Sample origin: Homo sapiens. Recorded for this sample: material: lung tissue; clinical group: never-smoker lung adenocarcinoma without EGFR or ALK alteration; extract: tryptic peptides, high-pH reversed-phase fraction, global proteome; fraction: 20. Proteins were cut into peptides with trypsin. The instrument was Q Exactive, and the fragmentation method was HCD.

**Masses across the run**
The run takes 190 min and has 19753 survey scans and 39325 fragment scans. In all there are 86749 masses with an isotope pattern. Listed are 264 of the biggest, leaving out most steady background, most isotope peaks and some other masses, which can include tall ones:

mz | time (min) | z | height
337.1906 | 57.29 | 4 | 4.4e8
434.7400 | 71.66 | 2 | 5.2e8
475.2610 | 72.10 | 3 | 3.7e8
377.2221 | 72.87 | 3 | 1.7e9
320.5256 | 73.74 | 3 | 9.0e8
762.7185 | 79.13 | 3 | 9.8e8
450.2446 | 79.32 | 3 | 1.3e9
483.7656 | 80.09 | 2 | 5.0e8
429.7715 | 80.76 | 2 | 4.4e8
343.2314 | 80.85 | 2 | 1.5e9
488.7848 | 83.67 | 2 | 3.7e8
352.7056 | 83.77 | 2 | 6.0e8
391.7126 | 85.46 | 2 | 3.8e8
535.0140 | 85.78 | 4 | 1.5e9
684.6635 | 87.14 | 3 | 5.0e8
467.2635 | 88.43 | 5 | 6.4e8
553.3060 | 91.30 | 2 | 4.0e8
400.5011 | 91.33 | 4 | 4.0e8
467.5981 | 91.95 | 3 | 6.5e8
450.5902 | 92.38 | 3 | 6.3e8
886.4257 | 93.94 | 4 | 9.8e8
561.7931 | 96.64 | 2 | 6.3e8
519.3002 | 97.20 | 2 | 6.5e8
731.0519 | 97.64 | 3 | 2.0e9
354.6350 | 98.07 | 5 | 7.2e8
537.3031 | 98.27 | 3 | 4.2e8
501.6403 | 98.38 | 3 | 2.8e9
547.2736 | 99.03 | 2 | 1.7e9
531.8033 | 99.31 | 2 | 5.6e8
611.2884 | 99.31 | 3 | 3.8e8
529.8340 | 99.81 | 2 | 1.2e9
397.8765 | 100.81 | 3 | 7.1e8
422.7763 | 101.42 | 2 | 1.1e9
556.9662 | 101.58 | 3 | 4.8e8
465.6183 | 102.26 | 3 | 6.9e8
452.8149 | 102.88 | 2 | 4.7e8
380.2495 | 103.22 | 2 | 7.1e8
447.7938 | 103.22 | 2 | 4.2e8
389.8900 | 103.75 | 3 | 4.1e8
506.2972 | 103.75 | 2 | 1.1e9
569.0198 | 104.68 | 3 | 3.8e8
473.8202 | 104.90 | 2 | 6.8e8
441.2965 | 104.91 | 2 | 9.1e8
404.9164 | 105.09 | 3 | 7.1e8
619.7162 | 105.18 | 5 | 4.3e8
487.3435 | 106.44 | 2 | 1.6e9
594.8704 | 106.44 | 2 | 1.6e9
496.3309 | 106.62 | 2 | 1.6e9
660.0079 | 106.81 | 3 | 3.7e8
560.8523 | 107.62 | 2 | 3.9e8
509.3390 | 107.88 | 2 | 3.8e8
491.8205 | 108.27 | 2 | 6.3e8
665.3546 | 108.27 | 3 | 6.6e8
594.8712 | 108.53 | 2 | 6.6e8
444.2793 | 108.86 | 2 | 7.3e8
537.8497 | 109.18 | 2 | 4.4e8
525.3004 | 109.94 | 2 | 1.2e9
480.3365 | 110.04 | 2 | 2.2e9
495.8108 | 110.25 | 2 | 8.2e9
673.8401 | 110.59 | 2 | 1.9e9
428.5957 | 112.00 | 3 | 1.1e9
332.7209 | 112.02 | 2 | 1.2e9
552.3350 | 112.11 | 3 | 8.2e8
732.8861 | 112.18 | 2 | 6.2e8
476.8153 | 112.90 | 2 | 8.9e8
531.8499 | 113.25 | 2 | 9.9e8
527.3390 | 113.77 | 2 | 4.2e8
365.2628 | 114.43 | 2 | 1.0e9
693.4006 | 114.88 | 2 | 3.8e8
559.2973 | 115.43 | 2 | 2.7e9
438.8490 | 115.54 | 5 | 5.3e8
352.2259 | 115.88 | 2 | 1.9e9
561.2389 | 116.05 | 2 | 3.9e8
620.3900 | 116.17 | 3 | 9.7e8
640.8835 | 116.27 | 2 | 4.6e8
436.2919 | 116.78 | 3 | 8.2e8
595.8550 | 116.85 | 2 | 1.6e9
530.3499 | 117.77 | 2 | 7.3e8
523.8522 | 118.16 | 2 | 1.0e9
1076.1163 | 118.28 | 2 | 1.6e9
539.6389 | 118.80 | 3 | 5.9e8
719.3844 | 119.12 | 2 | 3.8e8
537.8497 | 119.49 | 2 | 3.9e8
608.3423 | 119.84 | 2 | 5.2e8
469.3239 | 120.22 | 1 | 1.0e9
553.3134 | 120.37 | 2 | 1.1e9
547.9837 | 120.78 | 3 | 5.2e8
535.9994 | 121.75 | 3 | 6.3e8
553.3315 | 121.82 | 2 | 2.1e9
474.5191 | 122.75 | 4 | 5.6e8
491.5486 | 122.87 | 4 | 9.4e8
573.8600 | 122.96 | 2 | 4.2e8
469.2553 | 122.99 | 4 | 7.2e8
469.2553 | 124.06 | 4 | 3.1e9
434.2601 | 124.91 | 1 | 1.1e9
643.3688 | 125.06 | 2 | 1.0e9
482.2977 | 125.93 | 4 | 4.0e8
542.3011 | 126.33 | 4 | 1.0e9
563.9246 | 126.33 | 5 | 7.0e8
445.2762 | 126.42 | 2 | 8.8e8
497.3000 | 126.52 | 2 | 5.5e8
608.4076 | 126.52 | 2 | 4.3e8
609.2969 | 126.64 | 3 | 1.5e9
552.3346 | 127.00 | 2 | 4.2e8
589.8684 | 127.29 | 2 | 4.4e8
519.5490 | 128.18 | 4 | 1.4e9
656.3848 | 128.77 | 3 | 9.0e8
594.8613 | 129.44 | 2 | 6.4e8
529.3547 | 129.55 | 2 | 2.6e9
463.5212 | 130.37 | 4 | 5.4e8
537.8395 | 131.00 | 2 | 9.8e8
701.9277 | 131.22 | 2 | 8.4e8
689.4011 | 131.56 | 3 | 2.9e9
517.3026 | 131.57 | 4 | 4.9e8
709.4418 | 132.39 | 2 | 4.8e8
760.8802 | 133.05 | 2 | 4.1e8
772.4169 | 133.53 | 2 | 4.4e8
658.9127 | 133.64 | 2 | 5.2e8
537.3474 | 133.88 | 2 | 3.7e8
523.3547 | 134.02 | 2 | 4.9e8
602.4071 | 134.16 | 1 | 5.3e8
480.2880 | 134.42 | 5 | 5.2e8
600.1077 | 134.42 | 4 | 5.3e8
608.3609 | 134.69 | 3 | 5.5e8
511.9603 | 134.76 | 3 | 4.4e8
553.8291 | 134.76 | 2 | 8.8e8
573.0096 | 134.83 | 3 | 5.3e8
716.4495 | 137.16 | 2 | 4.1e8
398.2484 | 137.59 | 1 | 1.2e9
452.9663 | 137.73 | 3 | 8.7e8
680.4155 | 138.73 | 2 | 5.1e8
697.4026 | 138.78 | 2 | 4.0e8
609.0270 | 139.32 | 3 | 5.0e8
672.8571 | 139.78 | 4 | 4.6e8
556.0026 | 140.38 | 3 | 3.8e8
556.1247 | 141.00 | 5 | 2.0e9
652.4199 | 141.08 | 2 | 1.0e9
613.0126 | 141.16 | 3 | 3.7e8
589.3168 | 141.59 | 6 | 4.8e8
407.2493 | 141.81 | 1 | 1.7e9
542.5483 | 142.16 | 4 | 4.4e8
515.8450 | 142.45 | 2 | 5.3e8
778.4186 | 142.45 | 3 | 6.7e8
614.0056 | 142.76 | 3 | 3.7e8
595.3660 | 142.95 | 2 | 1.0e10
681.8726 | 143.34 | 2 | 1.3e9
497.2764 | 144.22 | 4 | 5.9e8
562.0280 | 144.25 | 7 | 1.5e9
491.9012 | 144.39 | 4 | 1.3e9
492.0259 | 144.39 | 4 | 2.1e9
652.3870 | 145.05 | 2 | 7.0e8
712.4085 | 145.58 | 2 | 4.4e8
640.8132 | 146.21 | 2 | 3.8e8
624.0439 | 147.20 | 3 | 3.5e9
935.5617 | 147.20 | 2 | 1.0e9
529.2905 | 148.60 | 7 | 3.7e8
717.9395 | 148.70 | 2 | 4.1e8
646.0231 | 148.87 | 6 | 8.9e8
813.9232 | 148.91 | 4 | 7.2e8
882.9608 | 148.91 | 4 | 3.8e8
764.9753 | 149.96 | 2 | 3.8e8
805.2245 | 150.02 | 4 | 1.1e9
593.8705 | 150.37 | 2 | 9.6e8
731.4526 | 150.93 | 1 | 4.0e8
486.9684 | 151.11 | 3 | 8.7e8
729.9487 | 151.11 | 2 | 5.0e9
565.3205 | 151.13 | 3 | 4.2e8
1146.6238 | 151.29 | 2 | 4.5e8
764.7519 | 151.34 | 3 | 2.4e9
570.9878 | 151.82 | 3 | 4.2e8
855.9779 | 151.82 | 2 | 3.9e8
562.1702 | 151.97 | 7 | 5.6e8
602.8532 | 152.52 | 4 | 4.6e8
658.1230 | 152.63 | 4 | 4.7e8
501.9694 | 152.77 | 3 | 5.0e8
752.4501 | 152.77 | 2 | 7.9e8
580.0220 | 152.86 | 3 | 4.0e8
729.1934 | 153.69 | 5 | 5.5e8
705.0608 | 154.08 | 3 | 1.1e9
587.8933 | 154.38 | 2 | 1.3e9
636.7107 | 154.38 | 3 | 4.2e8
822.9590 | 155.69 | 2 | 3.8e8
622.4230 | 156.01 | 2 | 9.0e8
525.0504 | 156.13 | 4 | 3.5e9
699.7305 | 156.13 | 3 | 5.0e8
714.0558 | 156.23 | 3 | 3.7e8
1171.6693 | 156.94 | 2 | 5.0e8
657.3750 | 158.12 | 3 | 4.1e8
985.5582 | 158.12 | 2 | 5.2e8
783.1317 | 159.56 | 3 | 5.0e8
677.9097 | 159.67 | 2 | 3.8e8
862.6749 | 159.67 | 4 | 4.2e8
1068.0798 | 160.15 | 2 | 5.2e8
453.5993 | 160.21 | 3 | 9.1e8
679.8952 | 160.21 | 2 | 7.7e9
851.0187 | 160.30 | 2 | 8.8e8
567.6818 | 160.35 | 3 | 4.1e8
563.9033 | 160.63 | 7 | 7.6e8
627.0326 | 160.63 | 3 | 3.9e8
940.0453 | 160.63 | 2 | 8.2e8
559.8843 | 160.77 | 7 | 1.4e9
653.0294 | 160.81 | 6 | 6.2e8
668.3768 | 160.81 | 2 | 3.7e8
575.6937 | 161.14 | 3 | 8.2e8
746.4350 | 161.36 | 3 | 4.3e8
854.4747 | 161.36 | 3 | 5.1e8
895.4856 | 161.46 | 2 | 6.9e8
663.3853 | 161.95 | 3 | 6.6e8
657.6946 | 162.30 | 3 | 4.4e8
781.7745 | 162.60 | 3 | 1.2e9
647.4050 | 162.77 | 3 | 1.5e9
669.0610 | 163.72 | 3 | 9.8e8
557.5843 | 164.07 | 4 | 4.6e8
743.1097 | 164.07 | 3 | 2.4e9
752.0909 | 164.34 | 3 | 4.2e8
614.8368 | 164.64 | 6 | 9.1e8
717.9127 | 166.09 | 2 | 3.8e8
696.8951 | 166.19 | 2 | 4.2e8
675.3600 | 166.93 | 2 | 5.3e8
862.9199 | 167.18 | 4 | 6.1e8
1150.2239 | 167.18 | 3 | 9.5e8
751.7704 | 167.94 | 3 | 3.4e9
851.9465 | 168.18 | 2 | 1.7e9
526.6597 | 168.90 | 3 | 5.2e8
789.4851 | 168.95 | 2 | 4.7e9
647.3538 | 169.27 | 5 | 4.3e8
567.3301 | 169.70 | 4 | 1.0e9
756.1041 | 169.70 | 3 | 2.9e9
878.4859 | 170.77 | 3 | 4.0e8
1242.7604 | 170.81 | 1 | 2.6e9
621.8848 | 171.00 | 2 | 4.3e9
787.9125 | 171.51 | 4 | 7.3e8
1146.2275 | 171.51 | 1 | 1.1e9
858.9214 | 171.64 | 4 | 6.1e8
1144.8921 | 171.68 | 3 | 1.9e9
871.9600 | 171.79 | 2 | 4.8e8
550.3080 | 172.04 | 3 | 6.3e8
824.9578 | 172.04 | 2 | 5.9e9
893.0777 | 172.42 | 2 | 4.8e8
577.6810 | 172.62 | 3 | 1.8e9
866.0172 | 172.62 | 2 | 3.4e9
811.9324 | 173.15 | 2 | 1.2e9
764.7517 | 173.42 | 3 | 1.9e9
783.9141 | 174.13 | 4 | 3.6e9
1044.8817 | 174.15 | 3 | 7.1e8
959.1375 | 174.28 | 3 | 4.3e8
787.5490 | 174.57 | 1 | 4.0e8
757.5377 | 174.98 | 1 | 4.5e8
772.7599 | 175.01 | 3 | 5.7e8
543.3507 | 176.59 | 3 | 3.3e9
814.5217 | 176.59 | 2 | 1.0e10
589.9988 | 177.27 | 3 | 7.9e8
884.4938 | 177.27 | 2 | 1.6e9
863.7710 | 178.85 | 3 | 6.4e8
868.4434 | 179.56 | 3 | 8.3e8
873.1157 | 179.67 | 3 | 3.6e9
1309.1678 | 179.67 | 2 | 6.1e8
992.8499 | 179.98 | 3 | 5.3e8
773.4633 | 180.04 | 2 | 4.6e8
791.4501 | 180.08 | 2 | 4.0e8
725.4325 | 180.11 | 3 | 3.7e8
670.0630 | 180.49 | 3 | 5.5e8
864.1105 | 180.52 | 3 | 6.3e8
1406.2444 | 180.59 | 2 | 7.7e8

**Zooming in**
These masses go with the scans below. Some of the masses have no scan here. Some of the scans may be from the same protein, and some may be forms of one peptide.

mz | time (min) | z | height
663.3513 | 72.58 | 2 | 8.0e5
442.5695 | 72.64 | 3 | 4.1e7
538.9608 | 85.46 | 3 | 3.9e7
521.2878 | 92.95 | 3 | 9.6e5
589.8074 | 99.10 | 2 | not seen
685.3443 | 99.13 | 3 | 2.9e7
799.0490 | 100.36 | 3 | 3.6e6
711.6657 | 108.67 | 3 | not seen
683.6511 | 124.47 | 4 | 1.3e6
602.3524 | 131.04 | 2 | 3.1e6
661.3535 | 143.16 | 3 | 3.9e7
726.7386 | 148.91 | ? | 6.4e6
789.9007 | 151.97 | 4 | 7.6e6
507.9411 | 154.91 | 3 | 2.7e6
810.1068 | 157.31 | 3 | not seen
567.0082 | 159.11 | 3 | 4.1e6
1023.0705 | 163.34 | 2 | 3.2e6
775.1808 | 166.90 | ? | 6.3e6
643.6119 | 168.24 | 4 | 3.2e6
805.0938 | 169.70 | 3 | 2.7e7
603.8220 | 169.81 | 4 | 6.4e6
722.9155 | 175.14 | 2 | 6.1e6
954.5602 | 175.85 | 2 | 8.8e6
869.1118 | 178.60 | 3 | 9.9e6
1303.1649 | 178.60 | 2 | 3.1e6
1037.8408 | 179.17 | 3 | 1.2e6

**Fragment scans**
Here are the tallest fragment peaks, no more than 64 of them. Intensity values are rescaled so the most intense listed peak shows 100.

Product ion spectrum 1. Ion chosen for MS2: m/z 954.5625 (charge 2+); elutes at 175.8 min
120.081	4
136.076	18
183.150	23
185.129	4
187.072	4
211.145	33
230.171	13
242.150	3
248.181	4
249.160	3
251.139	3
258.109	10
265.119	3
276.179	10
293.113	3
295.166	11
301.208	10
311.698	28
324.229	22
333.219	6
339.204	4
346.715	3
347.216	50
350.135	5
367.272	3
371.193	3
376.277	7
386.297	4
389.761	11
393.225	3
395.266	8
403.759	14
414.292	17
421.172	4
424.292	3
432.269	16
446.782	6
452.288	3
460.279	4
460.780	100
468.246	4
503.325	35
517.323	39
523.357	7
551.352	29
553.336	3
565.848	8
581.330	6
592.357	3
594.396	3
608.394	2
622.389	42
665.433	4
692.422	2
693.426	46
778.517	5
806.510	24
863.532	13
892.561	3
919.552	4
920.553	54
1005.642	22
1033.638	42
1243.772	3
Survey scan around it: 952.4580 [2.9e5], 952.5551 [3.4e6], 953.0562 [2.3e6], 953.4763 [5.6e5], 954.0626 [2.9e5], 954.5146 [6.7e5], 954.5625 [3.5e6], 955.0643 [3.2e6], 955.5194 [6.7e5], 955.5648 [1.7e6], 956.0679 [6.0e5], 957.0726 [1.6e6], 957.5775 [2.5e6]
Top candidate: (tmt)-ALHAAIGGIPLLAGEYI
Match confidence: 99%
Alternatives: none
Annotation: 136.076 (imm. Y), 183.150 (internal IP-CO), 185.129 (internal AI), 187.072 (internal GE), 211.145 (internal IP), 230.171 (whole tag), 242.150 (internal AIG), 258.109 (internal AGE), 265.119 (internal EY-CO), 293.113 (internal EY), 295.166 (y2), 301.208 (b1), 324.229 (internal IPL), 350.135 (internal GEY), 371.193 (internal LAGE), 386.297 (a2), 393.225 (internal LHAA), 395.266 (internal PLLA), 414.292 (b2), 421.172 (internal AGEY), 452.288 (internal PLLAG), 460.780 (b8²⁺), 517.323 (b9²⁺), 523.357 (a3), 551.352 (b3), 565.848 (b10²⁺), 581.330 (internal PLLAGE), 594.396 (a4), 622.389 (b4), 665.433 (a5), 693.426 (b5), 778.517 (a6), 806.510 (b6), 863.532 (b7), 892.561 (a8), 920.553 (b8), 1005.642 (a9), 1033.638 (b9), 1243.772 (b11)

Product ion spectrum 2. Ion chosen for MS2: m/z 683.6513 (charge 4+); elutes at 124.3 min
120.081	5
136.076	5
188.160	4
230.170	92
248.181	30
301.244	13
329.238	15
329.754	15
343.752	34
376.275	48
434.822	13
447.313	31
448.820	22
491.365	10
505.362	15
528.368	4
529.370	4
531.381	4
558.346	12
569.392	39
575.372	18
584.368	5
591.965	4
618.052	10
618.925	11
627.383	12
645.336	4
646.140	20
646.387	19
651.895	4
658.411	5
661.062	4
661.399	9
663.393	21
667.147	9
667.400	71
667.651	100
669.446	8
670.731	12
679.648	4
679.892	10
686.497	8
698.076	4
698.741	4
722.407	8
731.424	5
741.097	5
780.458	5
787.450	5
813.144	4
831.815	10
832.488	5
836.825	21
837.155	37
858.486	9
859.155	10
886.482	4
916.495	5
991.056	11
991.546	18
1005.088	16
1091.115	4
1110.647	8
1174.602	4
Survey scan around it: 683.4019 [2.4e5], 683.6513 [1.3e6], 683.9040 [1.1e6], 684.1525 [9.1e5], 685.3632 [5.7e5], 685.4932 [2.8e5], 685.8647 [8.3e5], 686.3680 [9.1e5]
Top candidate: (tmt)-VK(tmt)PLLQVTRQEEEM(ox)QAK(tmt) via the M+1 peak
Match confidence: 99%
Alternatives: none
Annotation: 230.170 (whole tag), 301.244 (a1), 329.238 (b1), 343.752 (b2²⁺), 376.275 (y1), 447.313 (y2), 448.820 (b4²⁺), 505.362 (b5²⁺), 558.346 (y3-NH3), 569.392 (b6²⁺), 575.372 (y3), 584.368 (b11³⁺), 618.925 (b7²⁺), 627.383 (b12³⁺), 658.411 (y4-CH4SO), 667.400 (parent-CH4SO⁴⁺), 667.651 (parent-CH4SO⁴⁺+i), 669.446 (b8²⁺), 686.497 (b2), 722.407 (y4), 787.450 (y5-CH4SO), 916.495 (y6-CH4SO), 1005.088 (b13²⁺)

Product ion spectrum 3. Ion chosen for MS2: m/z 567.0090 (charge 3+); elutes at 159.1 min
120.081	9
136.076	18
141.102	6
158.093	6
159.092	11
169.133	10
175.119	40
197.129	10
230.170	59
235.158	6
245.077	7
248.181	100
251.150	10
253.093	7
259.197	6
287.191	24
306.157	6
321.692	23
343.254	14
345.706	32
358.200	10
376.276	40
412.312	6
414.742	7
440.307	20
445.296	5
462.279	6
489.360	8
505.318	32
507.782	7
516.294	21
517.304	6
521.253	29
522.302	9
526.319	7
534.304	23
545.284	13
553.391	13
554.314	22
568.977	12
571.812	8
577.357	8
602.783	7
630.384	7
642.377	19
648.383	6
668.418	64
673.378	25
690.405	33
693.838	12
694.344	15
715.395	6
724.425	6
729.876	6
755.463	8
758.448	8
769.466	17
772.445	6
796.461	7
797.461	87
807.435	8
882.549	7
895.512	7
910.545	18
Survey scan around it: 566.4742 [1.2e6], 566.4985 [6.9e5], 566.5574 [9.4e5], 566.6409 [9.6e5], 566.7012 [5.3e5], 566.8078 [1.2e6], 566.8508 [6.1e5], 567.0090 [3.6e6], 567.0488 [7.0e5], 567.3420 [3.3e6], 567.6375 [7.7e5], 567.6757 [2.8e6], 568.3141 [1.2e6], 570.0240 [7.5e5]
Top candidate: (tmt)-PLLDEIVPVYRR
Match confidence: 99%
Alternatives: none
Annotation: 136.076 (imm. Y), 158.093 (y1-NH3), 175.119 (y1), 230.170 (whole tag), 345.706 (y5²⁺), 412.312 (a2), 440.307 (b2), 516.294 (internal PVYR), 553.391 (b3), 668.418 (b4), 673.378 (y5-NH3), 690.405 (y5), 769.466 (a5), 772.445 (y6-NH3), 797.461 (b5), 882.549 (a6), 910.545 (b6)

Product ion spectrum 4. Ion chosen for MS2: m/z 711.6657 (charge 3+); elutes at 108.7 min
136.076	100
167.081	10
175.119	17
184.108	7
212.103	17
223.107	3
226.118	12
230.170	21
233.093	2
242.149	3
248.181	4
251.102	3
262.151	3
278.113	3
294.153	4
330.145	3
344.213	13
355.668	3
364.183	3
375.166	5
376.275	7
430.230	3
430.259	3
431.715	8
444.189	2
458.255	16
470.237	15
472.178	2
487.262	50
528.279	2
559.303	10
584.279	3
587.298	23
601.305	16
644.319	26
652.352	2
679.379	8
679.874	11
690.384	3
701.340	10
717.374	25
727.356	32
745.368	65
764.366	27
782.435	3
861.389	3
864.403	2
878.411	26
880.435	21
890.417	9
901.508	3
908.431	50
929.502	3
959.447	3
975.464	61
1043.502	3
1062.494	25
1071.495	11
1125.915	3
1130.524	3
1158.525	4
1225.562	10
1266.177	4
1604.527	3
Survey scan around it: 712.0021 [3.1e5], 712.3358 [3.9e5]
Top candidate: (tmt)-NNEGTYYSPNYNPQSR
Match confidence: 99%
Alternatives: none
Annotation: 136.076 (imm. Y), 175.119 (y1), 184.108 (internal PN-CO), 212.103 (internal PN), 223.107 (internal YS-CO), 226.118 (internal PQ), 230.170 (whole tag), 233.093 (internal YS-H2O), 251.102 (internal YS), 262.151 (y2), 278.113 (internal NY), 344.213 (b1), 375.166 (internal PNY), 430.259 (a2), 458.255 (b2), 470.237 (y4-NH3), 487.262 (y4), 559.303 (a3), 584.279 (y5-NH3), 587.298 (b3), 601.305 (y5), 644.319 (b4), 717.374 (a5), 727.356 (b5-H2O), 745.368 (b5), 764.366 (y6), 861.389 (y7-NH3), 878.411 (y7), 880.435 (a6), 890.417 (b6-H2O), 908.431 (b6), 975.464 (y8), 1043.502 (a7), 1062.494 (y9), 1071.495 (b7), 1130.524 (a8), 1158.525 (b8), 1225.562 (y10)

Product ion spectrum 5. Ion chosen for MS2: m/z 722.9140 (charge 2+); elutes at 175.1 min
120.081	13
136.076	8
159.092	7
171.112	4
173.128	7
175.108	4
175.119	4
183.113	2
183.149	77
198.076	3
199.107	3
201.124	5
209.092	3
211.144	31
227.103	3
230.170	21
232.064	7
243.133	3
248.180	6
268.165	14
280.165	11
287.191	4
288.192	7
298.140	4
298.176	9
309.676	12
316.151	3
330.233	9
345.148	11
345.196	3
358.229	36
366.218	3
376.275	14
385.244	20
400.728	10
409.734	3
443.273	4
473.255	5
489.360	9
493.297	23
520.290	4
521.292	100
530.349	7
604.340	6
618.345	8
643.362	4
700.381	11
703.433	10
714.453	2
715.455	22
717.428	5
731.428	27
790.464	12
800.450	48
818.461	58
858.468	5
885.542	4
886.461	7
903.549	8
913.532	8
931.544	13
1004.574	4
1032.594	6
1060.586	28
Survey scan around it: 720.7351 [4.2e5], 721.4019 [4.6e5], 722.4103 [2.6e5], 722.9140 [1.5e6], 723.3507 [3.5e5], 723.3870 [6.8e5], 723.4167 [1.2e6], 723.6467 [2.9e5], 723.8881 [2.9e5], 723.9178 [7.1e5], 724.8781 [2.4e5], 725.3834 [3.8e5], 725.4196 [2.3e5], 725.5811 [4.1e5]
Top candidate: (tmt)-GAYPLSIEPIGV
Match confidence: 99%
Alternatives: none
Annotation: 136.076 (imm. Y), 171.112 (internal IG), 173.128 (internal LS-CO), 175.108 (y2), 183.113 (internal LS-H2O), 183.149 (internal PL-CO), 199.107 (internal EP-CO), 201.124 (internal LS), 209.092 (internal EP-H2O), 211.144 (internal PL), 227.103 (internal EP), 230.170 (whole tag), 243.133 (internal IE), 268.165 (internal PIG), 280.165 (internal PLS-H2O), 287.191 (b1), 288.192 (y3), 298.176 (internal PLS), 330.233 (a2), 358.229 (b2), 385.244 (y4), 493.297 (a3), 521.292 (b3), 618.345 (b4), 703.433 (a5), 731.428 (b5), 790.464 (a6), 800.450 (b6-H2O), 818.461 (b6), 903.549 (a7), 913.532 (b7-H2O), 931.544 (b7), 1032.594 (a8), 1060.586 (b8)

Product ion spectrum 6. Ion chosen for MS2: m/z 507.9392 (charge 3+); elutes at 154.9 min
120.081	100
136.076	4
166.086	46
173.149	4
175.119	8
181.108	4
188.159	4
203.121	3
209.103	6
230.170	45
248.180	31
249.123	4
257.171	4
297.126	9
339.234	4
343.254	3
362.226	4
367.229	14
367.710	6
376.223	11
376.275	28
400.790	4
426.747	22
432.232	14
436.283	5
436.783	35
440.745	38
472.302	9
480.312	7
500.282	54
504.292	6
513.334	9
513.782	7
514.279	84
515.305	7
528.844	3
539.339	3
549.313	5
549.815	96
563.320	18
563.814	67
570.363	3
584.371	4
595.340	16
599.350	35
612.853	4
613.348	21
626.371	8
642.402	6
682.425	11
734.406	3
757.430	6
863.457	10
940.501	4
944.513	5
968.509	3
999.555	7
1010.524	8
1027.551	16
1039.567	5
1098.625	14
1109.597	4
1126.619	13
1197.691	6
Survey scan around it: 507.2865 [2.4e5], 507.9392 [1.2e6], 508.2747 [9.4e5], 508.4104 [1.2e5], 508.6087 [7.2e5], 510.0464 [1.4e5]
Top candidate: (tmt)-HIDREFVVMF
Match confidence: 99%
Alternatives: none
Annotation: 120.081 (imm. F), 166.086 (y1), 230.170 (whole tag), 297.126 (y2), 339.234 (a1), 367.229 (b1), 367.710 (b4-NH3²⁺), 376.223 (b4²⁺), 432.232 (b5-NH3²⁺), 440.745 (b5²⁺), 480.312 (b2), 514.279 (b6²⁺), 563.814 (b7²⁺), 595.340 (b3), 613.348 (b8²⁺), 734.406 (b4-NH3), 863.457 (b5-NH3), 999.555 (a6), 1010.524 (b6-NH3), 1027.551 (b6), 1098.625 (a7), 1109.597 (b7-NH3), 1126.619 (b7)

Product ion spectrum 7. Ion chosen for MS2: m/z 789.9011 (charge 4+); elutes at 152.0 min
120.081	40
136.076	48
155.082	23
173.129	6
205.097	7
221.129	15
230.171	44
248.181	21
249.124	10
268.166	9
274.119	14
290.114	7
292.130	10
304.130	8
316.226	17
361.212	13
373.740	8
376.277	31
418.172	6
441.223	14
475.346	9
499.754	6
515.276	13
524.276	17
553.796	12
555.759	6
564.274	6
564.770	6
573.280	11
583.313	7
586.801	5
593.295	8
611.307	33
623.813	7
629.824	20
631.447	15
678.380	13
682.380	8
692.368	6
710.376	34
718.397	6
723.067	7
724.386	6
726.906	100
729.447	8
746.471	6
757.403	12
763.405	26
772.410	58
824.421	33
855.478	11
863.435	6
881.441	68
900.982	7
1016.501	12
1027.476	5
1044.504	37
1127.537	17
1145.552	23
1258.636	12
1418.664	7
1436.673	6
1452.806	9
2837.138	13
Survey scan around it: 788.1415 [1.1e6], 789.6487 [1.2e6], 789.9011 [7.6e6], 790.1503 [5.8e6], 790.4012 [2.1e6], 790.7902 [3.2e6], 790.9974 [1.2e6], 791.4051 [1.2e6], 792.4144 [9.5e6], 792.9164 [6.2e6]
Top candidate: (tmt)-MYSVNGYTFGSLPGLSM(ox)C(cam)AEDRVK(tmt)
Match confidence: 90%
Alternatives: none
Annotation: 120.081 (imm. F), 136.076 (imm. Y), 155.082 (internal PG), 205.097 (internal FG), 221.129 (internal TF-CO), 230.171 (whole tag), 249.124 (internal TF), 268.166 (internal LPG), 274.119 (internal FGS-H2O), 292.130 (internal FGS), 316.226 (y3²⁺), 361.212 (b1), 373.740 (y4²⁺), 376.277 (y1), 475.346 (y2), 524.276 (b2), 553.796 (y7²⁺), 583.313 (a3), 593.295 (b3-H2O), 611.307 (b3), 631.447 (y3), 682.380 (a4), 692.368 (b4-H2O), 710.376 (b4), 729.447 (y4-NH3), 746.471 (y4), 824.421 (b5), 863.435 (b6-H2O), 881.441 (b6), 1027.476 (b7-NH3), 1044.504 (b7), 1127.537 (b8-H2O), 1145.552 (b8), 1418.664 (b11-H2O), 1436.673 (b11)

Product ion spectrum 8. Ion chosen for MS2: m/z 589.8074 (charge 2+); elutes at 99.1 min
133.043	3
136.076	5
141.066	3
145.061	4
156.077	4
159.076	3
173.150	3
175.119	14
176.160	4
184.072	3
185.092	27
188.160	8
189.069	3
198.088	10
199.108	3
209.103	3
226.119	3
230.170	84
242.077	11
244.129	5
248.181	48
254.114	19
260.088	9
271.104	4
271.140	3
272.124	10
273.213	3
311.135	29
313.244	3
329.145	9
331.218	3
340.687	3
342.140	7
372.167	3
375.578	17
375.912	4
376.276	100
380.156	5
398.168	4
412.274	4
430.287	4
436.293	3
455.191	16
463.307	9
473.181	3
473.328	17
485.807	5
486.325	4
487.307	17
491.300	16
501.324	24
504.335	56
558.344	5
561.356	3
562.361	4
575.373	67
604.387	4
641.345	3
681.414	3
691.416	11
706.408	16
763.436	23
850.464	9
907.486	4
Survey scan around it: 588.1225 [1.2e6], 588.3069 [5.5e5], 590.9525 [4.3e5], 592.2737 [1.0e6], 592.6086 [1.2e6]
Top candidate: (ac)-AASGSGMAQK(tmt)
Match confidence: 99%
Alternatives: none
Annotation: 141.066 (internal AS-H2O), 145.061 (internal SG), 159.076 (internal AS), 185.092 (b2), 189.069 (internal GM), 230.170 (whole tag), 244.129 (a3), 254.114 (b3-H2O), 272.124 (b3), 311.135 (b4-H2O), 329.145 (b4), 376.276 (y1), 398.168 (b5-H2O), 455.191 (b6-H2O), 486.325 (y2-H2O), 487.307 (y2-NH3), 504.335 (y2), 558.344 (y3-NH3), 575.373 (y3), 706.408 (y4), 763.436 (y5), 850.464 (y6), 907.486 (y7)

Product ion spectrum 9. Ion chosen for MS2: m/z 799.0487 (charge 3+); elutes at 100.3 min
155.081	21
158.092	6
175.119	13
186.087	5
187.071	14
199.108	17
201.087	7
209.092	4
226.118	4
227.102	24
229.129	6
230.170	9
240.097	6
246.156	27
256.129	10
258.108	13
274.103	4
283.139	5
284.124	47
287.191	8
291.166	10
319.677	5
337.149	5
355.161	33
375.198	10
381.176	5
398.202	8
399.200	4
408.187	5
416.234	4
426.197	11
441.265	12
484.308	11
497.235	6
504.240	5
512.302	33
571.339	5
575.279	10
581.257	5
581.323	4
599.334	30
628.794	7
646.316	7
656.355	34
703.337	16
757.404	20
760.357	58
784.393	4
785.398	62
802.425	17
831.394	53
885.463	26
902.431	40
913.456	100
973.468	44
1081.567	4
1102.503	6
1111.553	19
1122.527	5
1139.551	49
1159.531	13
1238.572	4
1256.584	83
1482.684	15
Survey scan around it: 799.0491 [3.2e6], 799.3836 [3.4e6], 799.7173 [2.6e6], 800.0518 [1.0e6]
Top candidate: (tmt)-GPGASGEQPEPGEAAAGGAAEEAR
Match confidence: 99%
Alternatives: none
Annotation: 155.081 (internal PG), 158.092 (y1-NH3), 175.119 (y1), 186.087 (internal AGG), 187.071 (internal GE), 199.108 (internal PE-CO), 201.087 (internal EA), 209.092 (internal PE-H2O), 226.118 (internal QP), 227.102 (internal PE), 229.129 (y2-NH3), 230.170 (whole tag), 240.097 (internal EQ-H2O), 246.156 (y2), 258.108 (internal EQ), 274.103 (internal SGE), 284.124 (internal EPG), 287.191 (b1), 337.149 (internal EQP-H2O), 355.161 (internal EQP), 375.198 (y3), 381.176 (internal PEPG), 426.197 (internal PGEAA), 441.265 (b3), 484.308 (a4), 497.235 (internal PGEAAA), 504.240 (y4), 512.302 (b4), 571.339 (a5), 575.279 (y5), 581.257 (internal PEPGEA), 581.323 (b5-H2O), 599.334 (b5), 628.794 (y14²⁺), 646.316 (y6), 656.355 (b6), 703.337 (y7), 757.404 (a7), 760.357 (y8), 785.398 (b7), 831.394 (y9), 885.463 (a8), 902.431 (y10), 913.456 (b8), 973.468 (y11), 1102.503 (y12), 1111.553 (a10), 1122.527 (b10-NH3), 1139.551 (b10), 1159.531 (y13), 1238.572 (y14-H2O), 1256.584 (y14), 1482.684 (y16)

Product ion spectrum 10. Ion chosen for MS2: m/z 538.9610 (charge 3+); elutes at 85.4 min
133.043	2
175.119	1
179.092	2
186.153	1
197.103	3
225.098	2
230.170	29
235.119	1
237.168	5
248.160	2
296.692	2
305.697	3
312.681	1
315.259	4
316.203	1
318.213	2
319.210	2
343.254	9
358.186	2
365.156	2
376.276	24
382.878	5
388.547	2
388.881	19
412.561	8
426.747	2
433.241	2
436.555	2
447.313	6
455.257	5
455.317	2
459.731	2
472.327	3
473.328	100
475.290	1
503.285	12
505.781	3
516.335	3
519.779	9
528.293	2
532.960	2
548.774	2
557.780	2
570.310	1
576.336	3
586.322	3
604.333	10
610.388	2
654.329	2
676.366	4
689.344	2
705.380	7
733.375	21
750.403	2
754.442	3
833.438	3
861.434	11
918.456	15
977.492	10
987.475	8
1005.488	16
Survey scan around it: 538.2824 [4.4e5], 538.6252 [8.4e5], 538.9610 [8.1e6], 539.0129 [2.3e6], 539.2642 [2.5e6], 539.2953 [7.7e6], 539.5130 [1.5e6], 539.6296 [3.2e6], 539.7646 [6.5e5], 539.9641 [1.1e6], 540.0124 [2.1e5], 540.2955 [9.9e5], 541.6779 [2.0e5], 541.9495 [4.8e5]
Top candidate: (tmt)-LC(cam)TEQGSHPK(tmt)
Match confidence: 99%
Alternatives: none
Annotation: 133.043 (imm. C(cam)), 197.103 (internal SH-CO), 225.098 (internal SH), 230.170 (whole tag), 235.119 (internal HP), 237.168 (y2²⁺), 305.697 (y3²⁺), 315.259 (a1), 343.254 (b1), 376.276 (y1), 433.241 (y6-NH3²⁺), 455.317 (y2-H2O), 473.328 (y2), 475.290 (a2), 503.285 (b2), 532.960 (parent-H2O³⁺), 576.336 (a3), 586.322 (b3-H2O), 604.333 (b3), 610.388 (y3), 705.380 (a4), 733.375 (b4), 754.442 (y5), 833.438 (a5), 861.434 (b5), 918.456 (b6), 977.492 (a7), 987.475 (b7-H2O), 1005.488 (b7)

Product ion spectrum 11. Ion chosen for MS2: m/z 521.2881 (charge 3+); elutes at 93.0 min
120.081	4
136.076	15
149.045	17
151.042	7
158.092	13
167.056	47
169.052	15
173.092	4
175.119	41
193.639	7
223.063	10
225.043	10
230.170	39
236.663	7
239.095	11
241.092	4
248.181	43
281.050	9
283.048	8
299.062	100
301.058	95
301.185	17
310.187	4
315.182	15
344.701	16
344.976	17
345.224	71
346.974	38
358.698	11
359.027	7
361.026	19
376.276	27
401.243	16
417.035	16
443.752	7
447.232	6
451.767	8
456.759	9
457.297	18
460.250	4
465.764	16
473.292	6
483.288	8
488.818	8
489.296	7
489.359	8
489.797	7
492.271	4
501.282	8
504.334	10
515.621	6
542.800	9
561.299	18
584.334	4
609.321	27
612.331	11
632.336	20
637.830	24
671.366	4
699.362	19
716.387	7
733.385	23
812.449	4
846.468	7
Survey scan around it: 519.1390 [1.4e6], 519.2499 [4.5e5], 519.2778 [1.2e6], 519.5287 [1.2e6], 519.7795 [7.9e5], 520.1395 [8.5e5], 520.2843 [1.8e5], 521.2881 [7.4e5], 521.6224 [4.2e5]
Top candidate: (tmt)-RNESLTATDGLR
Match confidence: 99%
Alternatives: none
Annotation: 158.092 (y1-NH3), 175.119 (y1), 193.639 (b1²⁺), 230.170 (whole tag), 315.182 (b3²⁺), 345.224 (y3), 358.698 (b4²⁺), 456.759 (b6-H2O²⁺), 460.250 (y4), 465.764 (b6²⁺), 483.288 (b2-NH3), 501.282 (b7²⁺), 542.800 (b8-H2O²⁺), 561.299 (y5), 609.321 (b9²⁺), 612.331 (b3-NH3), 632.336 (y6), 637.830 (b10²⁺), 699.362 (b4-NH3), 716.387 (b4), 733.385 (y7), 812.449 (b5-NH3), 846.468 (y8)

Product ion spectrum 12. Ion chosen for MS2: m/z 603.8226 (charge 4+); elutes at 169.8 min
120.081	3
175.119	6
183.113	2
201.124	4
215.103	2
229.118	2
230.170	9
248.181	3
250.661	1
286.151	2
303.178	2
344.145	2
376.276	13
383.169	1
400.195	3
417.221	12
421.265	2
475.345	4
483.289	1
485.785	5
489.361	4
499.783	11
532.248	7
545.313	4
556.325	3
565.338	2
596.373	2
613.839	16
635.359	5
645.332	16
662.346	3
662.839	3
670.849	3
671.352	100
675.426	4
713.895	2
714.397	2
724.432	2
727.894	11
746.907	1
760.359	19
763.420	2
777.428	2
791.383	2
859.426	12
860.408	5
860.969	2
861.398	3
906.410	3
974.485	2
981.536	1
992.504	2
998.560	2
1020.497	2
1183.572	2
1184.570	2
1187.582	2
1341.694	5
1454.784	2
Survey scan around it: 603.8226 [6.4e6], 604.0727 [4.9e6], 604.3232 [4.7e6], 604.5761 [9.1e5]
Top candidate: (tmt)-NRLQQELDDLVVDLDNQR
Match confidence: 99%
Alternatives: none
Annotation: 175.119 (y1), 201.124 (internal LD-CO), 215.103 (internal VD), 229.118 (internal LD), 230.170 (whole tag), 250.661 (b2²⁺), 286.151 (y2-NH3), 303.178 (y2), 344.145 (internal LDD), 400.195 (y3-NH3), 417.221 (y3), 483.289 (b2-NH3), 499.783 (b6²⁺), 532.248 (y4), 556.325 (b7²⁺), 596.373 (b3-NH3), 613.839 (b8²⁺), 645.332 (y5), 662.346 (b9-H2O²⁺), 662.839 (b9-NH3²⁺), 671.352 (b9²⁺), 724.432 (b4-NH3), 727.894 (b10²⁺), 760.359 (y6), 777.428 (b11²⁺), 859.426 (y7), 981.536 (b6-NH3), 998.560 (b6), 1341.694 (b9), 1454.784 (b10)

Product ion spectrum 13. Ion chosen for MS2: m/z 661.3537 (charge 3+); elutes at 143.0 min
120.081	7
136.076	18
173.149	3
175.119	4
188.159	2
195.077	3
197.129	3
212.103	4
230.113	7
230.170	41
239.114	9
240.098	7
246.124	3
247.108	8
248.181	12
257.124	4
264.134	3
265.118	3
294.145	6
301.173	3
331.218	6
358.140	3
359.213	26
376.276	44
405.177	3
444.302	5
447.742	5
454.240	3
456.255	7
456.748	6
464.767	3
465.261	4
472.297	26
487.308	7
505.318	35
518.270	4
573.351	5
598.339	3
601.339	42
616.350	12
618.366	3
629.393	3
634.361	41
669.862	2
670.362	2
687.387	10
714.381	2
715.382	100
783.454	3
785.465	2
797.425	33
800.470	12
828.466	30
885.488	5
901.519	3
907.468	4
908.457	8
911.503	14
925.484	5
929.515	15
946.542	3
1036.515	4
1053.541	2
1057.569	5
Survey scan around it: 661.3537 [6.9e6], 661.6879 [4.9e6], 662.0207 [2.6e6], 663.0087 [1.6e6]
Top candidate: (tmt)-EIENLTQQYEEK(tmt)
Match confidence: 99%
Alternatives: none
Annotation: 136.076 (imm. Y), 212.103 (internal TQ-H2O), 230.113 (internal TQ), 230.170 (whole tag), 257.124 (internal QQ), 331.218 (a1), 359.213 (b1), 376.276 (y1), 444.302 (a2), 454.240 (y5-H2O²⁺), 472.297 (b2), 487.308 (y2-H2O), 505.318 (y2), 518.270 (y6-H2O²⁺), 601.339 (b3), 616.350 (y3-H2O), 634.361 (y3), 687.387 (a4), 715.382 (b4), 797.425 (y4), 800.470 (a5), 828.466 (b5), 901.519 (a6), 907.468 (y5-H2O), 908.457 (y5-NH3), 911.503 (b6-H2O), 925.484 (y5), 929.515 (b6), 1036.515 (y6-NH3), 1053.541 (y6), 1057.569 (b7)

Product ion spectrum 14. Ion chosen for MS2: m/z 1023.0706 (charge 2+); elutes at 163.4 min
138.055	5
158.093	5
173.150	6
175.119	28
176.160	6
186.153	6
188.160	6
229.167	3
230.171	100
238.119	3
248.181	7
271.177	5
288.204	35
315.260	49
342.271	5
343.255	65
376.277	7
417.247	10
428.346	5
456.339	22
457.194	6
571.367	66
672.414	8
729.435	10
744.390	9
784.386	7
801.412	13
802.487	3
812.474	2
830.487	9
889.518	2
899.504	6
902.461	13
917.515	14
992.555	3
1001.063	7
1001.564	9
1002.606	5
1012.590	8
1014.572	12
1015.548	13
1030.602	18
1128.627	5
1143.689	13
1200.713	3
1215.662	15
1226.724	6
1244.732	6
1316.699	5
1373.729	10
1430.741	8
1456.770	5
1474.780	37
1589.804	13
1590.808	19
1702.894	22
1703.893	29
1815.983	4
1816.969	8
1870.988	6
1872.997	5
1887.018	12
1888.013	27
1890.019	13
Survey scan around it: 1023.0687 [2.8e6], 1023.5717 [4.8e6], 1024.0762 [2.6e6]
Top candidate: (tmt)-ILDTGTSLITGPTEEIR
Match confidence: 99%
Alternatives: none
Annotation: 158.093 (y1-NH3), 175.119 (y1), 230.171 (whole tag), 271.177 (y2-NH3), 288.204 (y2), 315.260 (a1), 343.255 (b1), 417.247 (y3), 428.346 (a2), 456.339 (b2), 457.194 (internal PTEE), 571.367 (b3), 672.414 (b4), 729.435 (b5), 744.390 (y6), 784.386 (y7-NH3), 801.412 (y7), 802.487 (a6), 812.474 (b6-H2O), 830.487 (b6), 889.518 (a7), 899.504 (b7-H2O), 902.461 (y8), 917.515 (b7), 1002.606 (a8), 1012.590 (b8-H2O), 1015.548 (y9), 1030.602 (b8), 1128.627 (y10), 1143.689 (b9), 1215.662 (y11), 1226.724 (b10-H2O), 1244.732 (b10), 1316.699 (y12), 1373.729 (y13), 1456.770 (y14-H2O), 1474.780 (y14), 1589.804 (y15), 1590.808 (y15+i), 1702.894 (y16), 1703.893 (y16+i)

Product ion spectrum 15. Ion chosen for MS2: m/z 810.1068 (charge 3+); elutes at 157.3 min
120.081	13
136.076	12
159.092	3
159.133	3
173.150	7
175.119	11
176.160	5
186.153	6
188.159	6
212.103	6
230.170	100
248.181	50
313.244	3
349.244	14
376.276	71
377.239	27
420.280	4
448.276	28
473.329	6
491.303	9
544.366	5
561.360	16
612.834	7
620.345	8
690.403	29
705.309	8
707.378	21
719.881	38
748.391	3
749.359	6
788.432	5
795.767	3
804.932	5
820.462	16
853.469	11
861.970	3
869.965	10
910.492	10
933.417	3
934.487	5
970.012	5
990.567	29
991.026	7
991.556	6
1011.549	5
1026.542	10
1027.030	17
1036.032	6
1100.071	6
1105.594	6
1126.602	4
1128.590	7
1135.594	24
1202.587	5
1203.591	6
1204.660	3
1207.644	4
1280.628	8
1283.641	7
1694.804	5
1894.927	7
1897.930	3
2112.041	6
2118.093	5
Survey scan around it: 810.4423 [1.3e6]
Top candidate: (tmt)-FAIQ(deam)YGTGRVDGILSEDK(tmt)
Match confidence: 99%
Alternatives: none
Annotation: 120.081 (imm. F), 136.076 (imm. Y), 230.170 (whole tag), 349.244 (a1), 376.276 (y1), 377.239 (b1), 420.280 (a2), 448.276 (b2), 491.303 (y2), 561.360 (b3), 612.834 (b9²⁺), 620.345 (y3), 690.403 (b4), 707.378 (y4), 719.881 (b11²⁺), 748.391 (b12²⁺), 788.432 (y13²⁺), 804.932 (b13²⁺), 820.462 (y5), 853.469 (b5), 869.965 (y14²⁺), 910.492 (b6), 934.487 (y15²⁺), 990.567 (y7), 991.026 (y16²⁺), 1026.542 (y17²⁺), 1027.030 (b17²⁺), 1105.594 (y8), 1204.660 (y9)

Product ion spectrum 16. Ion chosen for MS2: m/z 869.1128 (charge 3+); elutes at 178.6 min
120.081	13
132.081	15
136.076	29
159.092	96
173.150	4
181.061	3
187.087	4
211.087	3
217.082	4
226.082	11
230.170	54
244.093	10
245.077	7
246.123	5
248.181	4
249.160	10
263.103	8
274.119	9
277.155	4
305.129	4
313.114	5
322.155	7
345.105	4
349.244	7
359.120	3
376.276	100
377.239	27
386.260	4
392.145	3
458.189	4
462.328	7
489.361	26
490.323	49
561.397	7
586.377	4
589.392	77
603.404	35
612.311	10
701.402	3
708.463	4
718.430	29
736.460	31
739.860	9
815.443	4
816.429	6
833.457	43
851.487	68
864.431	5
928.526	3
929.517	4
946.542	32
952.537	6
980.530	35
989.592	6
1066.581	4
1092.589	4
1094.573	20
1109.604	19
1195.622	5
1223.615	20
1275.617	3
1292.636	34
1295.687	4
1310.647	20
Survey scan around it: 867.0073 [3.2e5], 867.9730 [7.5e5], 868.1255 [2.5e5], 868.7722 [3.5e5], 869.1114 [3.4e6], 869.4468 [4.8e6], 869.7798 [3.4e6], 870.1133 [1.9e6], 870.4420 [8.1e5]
Top candidate: (tmt)-FLVFDENESWYLDDNIK(tmt)
Match confidence: 99%
Alternatives: none
Annotation: 120.081 (imm. F), 136.076 (imm. Y), 159.092 (imm. W), 217.082 (internal ES), 226.082 (internal EN-H2O), 230.170 (whole tag), 244.093 (internal EN), 245.077 (internal DE), 246.123 (internal SW-CO), 249.160 (internal YL-CO), 263.103 (internal FD), 274.119 (internal SW), 277.155 (internal YL), 345.105 (internal DDN), 349.244 (a1), 359.120 (internal DEN), 376.276 (y1), 377.239 (b1), 392.145 (internal FDE), 458.189 (internal LDDN), 462.328 (a2), 489.361 (y2), 490.323 (b2), 561.397 (a3), 586.377 (y3-NH3), 589.392 (b3), 603.404 (y3), 701.402 (y4-NH3), 708.463 (a4), 718.430 (y4), 736.460 (b4), 815.443 (y5-H2O), 816.429 (y5-NH3), 833.457 (y5), 851.487 (b5), 928.526 (y6-H2O), 929.517 (y6-NH3), 946.542 (y6), 952.537 (a6), 980.530 (b6), 1066.581 (a7), 1092.589 (y7-NH3), 1094.573 (b7), 1109.604 (y7), 1195.622 (a8), 1223.615 (b8), 1292.636 (b9-H2O), 1295.687 (y8), 1310.647 (b9)

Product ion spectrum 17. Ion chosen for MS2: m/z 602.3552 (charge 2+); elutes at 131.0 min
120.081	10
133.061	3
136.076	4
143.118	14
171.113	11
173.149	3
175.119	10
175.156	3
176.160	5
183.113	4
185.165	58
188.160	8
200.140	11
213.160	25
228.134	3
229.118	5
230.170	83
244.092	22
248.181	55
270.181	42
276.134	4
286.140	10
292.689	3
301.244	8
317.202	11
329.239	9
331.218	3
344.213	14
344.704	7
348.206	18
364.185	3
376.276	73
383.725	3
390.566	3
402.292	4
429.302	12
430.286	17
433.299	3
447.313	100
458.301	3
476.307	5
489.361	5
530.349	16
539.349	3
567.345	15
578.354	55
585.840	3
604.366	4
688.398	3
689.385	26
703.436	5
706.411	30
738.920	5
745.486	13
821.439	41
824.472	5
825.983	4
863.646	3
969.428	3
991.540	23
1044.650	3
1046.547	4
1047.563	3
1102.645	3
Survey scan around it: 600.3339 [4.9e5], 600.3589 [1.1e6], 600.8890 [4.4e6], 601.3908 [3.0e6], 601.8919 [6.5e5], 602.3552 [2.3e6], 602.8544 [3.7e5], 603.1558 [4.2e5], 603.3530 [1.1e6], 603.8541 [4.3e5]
Top candidate: IVGLDQMAK(tmt)
Match confidence: 90%
Alternatives: none
Annotation: 143.118 (internal GL-CO), 171.113 (internal GL), 185.165 (a2), 213.160 (b2), 229.118 (internal LD), 230.170 (whole tag), 244.092 (internal DQ), 270.181 (b3), 286.140 (internal GLD), 376.276 (y1), 429.302 (y2-H2O), 430.286 (y2-NH3), 447.313 (y2), 578.354 (y3), 688.398 (y4-H2O), 689.385 (y4-NH3), 706.411 (y4), 821.439 (y5), 991.540 (y7)

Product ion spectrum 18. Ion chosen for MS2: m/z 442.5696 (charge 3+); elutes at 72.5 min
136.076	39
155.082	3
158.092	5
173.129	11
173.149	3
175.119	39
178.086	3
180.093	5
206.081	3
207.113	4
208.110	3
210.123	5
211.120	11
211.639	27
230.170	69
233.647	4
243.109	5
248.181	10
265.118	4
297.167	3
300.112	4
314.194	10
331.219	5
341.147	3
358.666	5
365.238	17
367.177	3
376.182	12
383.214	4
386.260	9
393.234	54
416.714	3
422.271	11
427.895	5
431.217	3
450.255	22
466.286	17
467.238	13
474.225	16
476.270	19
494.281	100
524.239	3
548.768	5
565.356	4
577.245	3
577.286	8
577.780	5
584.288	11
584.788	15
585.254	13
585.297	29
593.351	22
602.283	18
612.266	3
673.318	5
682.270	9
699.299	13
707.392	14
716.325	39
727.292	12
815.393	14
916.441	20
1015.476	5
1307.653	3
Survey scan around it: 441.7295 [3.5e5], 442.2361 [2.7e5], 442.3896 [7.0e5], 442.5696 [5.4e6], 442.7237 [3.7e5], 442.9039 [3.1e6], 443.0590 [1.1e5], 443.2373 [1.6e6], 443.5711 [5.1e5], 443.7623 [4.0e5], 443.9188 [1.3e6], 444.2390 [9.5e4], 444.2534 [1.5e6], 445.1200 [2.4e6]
Top candidate: (tmt)-YTVNQC(cam)RR
Match confidence: 99%
Alternatives: none
Annotation: 136.076 (imm. Y), 158.092 (y1-NH3), 175.119 (y1), 230.170 (whole tag), 243.109 (internal NQ), 314.194 (y2-NH3), 331.219 (y2), 358.666 (y5-NH3²⁺), 365.238 (a1), 367.177 (y5²⁺), 393.234 (b1), 416.714 (y6²⁺), 466.286 (a2), 467.238 (y7²⁺), 474.225 (y3-NH3), 476.270 (b2-H2O), 494.281 (b2), 565.356 (a3), 593.351 (b3), 602.283 (y4-NH3), 707.392 (b4), 716.325 (y5-NH3), 815.393 (y6-NH3), 916.441 (y7-NH3)

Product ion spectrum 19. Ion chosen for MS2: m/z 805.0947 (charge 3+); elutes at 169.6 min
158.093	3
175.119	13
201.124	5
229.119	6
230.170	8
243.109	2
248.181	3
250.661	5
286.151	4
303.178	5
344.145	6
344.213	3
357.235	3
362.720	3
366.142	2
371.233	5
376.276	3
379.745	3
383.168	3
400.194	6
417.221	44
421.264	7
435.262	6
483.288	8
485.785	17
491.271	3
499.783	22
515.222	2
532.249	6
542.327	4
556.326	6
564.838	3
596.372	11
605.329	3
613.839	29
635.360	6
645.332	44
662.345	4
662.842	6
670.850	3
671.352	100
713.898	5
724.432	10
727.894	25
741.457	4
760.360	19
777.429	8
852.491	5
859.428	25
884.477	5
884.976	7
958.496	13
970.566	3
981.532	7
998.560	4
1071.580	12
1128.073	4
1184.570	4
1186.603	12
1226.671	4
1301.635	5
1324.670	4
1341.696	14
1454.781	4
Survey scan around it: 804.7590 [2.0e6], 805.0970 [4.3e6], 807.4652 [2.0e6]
Top candidate: (tmt)-NRLQQELDDLVVDLDNQR via the M+1 peak
Match confidence: 99%
Alternatives: none
Annotation: 158.093 (y1-NH3), 175.119 (y1), 201.124 (internal LD-CO), 229.119 (internal LD), 230.170 (whole tag), 243.109 (internal NQ), 250.661 (b2²⁺), 286.151 (y2-NH3), 303.178 (y2), 344.145 (internal LDD), 344.213 (b1), 362.720 (b4-NH3²⁺), 371.233 (b4²⁺), 400.194 (y3-NH3), 417.221 (y3), 435.262 (b5²⁺), 483.288 (b2-NH3), 491.271 (b6-NH3²⁺), 499.783 (b6²⁺), 515.222 (y4-NH3), 532.249 (y4), 556.326 (b7²⁺), 596.372 (b3-NH3), 605.329 (b8-NH3²⁺), 613.839 (b8²⁺), 645.332 (y5), 662.345 (b9-H2O²⁺), 662.842 (b9-NH3²⁺), 671.352 (b9²⁺), 724.432 (b4-NH3), 727.894 (b10²⁺), 741.457 (b4), 760.360 (y6), 777.429 (b11²⁺), 852.491 (b5-NH3), 859.428 (y7), 884.477 (b13²⁺), 884.976 (b13²⁺+i), 958.496 (y8), 970.566 (a6), 981.532 (b6-NH3), 998.560 (b6), 1071.580 (y9), 1186.603 (y10), 1226.671 (b8), 1301.635 (y11), 1324.670 (b9-NH3), 1341.696 (b9), 1454.781 (b10)

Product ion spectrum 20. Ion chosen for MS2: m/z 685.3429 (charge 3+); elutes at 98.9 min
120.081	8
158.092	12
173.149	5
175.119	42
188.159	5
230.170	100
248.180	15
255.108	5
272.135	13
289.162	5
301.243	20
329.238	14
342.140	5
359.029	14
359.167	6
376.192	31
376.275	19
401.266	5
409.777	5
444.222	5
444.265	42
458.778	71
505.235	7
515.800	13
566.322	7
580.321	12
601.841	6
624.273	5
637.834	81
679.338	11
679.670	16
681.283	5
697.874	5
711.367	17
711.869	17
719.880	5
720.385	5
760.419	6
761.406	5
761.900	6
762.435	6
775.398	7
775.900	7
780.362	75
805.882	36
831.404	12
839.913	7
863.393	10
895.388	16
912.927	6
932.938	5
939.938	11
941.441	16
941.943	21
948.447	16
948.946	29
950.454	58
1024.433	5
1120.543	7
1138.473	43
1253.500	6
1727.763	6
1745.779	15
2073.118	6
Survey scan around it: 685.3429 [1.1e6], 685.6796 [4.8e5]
Top candidate: (tmt)-VDK(tmt)DNEDFQESNR
Match confidence: 99%
Alternatives: none
Annotation: 120.081 (imm. F), 158.092 (y1-NH3), 175.119 (y1), 230.170 (whole tag), 272.135 (y2-NH3), 289.162 (y2), 301.243 (a1), 329.238 (b1), 359.167 (y3-NH3), 376.192 (y3), 401.266 (b3²⁺), 444.265 (b2), 458.778 (b4²⁺), 505.235 (y4), 515.800 (b5²⁺), 580.321 (b6²⁺), 637.834 (b7²⁺), 679.338 (parent-H2O³⁺), 679.670 (parent-NH3³⁺), 711.367 (b8²⁺), 711.869 (b8²⁺+i), 775.398 (b9²⁺), 775.900 (b9²⁺+i), 780.362 (y6), 805.882 (y11²⁺), 831.404 (b10-NH3²⁺), 839.913 (b10²⁺), 863.393 (y12²⁺), 895.388 (y7), 1024.433 (y8), 1138.473 (y9), 1253.500 (y10)

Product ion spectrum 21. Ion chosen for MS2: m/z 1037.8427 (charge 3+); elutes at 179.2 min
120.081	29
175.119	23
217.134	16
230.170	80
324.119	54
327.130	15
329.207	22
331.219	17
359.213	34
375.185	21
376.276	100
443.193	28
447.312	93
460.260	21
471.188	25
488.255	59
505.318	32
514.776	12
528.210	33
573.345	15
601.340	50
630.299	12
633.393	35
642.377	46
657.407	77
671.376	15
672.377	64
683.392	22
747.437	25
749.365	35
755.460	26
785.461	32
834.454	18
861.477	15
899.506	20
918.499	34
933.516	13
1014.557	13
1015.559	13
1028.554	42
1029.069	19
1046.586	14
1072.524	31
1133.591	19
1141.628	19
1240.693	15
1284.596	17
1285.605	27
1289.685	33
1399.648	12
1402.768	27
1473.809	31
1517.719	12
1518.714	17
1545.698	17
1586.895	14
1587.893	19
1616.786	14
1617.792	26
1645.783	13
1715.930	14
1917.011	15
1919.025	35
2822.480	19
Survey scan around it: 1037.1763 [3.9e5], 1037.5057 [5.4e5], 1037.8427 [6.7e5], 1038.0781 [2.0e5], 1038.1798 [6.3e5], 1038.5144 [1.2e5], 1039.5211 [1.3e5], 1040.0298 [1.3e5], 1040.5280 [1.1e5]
Top candidate: no confident match

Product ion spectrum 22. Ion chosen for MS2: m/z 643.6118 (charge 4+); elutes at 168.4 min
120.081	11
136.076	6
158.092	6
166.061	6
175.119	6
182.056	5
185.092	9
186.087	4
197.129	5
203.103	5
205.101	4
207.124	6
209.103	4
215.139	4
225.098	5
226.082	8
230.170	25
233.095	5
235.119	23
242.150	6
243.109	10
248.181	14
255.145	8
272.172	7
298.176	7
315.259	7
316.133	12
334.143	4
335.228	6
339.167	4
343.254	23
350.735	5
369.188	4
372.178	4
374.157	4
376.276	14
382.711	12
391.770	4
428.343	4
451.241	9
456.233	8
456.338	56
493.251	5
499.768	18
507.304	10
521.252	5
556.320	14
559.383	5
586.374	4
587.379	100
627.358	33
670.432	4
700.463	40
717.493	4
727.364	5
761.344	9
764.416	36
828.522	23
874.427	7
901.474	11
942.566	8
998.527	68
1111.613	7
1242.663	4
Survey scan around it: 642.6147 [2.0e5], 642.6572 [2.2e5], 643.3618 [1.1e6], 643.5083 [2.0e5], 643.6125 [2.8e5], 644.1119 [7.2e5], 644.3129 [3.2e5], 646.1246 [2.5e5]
Top candidate: (tmt)-LLMLQNALTTMLPHHAGLNPR via the M+1 peak
Match confidence: 99%
Alternatives: none
Annotation: 158.092 (y1-NH3), 175.119 (y1), 185.092 (internal TT-H2O), 186.087 (internal NA), 197.129 (internal LT-H2O), 203.103 (internal TT), 205.101 (internal TM-CO), 207.124 (internal PH-CO), 209.103 (internal HA), 215.139 (internal LT), 230.170 (whole tag), 233.095 (internal TM), 235.119 (internal PH), 242.150 (internal LQ), 243.109 (internal QN), 255.145 (y2-NH3), 272.172 (y2), 315.259 (a1), 316.133 (internal TTM-H2O), 334.143 (internal TTM), 343.254 (b1), 369.188 (y3-NH3), 372.178 (internal PHH), 382.711 (y7²⁺), 428.343 (a2), 451.241 (y8²⁺), 456.338 (b2), 499.768 (y9²⁺), 556.320 (y5), 559.383 (a3), 587.379 (b3), 627.358 (y6), 700.463 (b4), 764.416 (y7), 828.522 (b5), 901.474 (y8), 942.566 (b6), 998.527 (y9), 1111.613 (y10), 1242.663 (y11)

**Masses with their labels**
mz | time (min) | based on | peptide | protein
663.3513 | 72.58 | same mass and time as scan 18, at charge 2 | (tmt)-YTVNQC(cam)RR | CP
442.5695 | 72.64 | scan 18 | (tmt)-YTVNQC(cam)RR | CP
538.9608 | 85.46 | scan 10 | (tmt)-LC(cam)TEQGSHPK(tmt) | MYH11
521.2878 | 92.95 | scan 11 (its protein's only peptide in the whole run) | (tmt)-RNESLTATDGLR | SH3PXD2A (rests on one peptide)
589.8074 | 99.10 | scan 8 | (ac)-AASGSGMAQK(tmt) | COPS5
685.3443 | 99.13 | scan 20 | (tmt)-VDK(tmt)DNEDFQESNR | CP
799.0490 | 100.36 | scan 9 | (tmt)-GPGASGEQPEPGEAAAGGAAEEAR | ACBD3
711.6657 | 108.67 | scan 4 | (tmt)-NNEGTYYSPNYNPQSR | CP
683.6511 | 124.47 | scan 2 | (tmt)-VK(tmt)PLLQVTRQEEEM(ox)QAK(tmt) via the M+1 peak | MYH11
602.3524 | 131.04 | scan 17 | IVGLDQMAK(tmt) | MYH11
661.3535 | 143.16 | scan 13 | (tmt)-EIENLTQQYEEK(tmt) | MYH11
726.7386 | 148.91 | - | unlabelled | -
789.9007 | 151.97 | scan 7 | (tmt)-MYSVNGYTFGSLPGLSM(ox)C(cam)AEDRVK(tmt) | CP
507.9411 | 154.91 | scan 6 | (tmt)-HIDREFVVMF | CP
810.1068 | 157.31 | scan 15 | (tmt)-FAIQ(deam)YGTGRVDGILSEDK(tmt) | NAPSA
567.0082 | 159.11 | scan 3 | (tmt)-PLLDEIVPVYRR | ACBD3
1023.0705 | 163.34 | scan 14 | (tmt)-ILDTGTSLITGPTEEIR | NAPSA
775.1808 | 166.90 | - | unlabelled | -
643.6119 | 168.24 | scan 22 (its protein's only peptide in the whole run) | (tmt)-LLMLQNALTTMLPHHAGLNPR via the M+1 peak | CPSF1 (rests on one peptide)
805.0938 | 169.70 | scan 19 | (tmt)-NRLQQELDDLVVDLDNQR via the M+1 peak | MYH11
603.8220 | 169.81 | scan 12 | (tmt)-NRLQQELDDLVVDLDNQR | MYH11
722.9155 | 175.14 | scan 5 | (tmt)-GAYPLSIEPIGV | CP
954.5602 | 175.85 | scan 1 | (tmt)-ALHAAIGGIPLLAGEYI | NAPSA
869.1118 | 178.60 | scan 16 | (tmt)-FLVFDENESWYLDDNIK(tmt) | CP
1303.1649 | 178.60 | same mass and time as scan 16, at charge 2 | (tmt)-FLVFDENESWYLDDNIK(tmt) | CP
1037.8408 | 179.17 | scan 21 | unlabelled | -

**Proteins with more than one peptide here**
- Scans 1, 14 and 15: 3 peptides of Napsin-A (NAPSA, O96009). These scans cover residues 137-154 and 281-314 of its 420 residues.
- Scans 2, 10, 12, 13, 17 and 19: 5 peptides of Myosin-11 (MYH11, P35749). These scans cover residues 553-562, 625-633, 841-857, 1400-1411 and 1423-1440 of its 1972 residues.
- Scans 3 and 9: 2 peptides of Golgi resident protein GCP60 (ACBD3, Q9H3P7). These scans cover residues 50-73 and 474-485 of its 528 residues.
- Scans 4, 5, 6, 7, 16, 18 and 20: 7 peptides of Ceruloplasmin (CP, P00450). These scans cover residues 212-221, 246-282, 469-480, 485-500, 713-720 and 920-936 of its 1065 residues.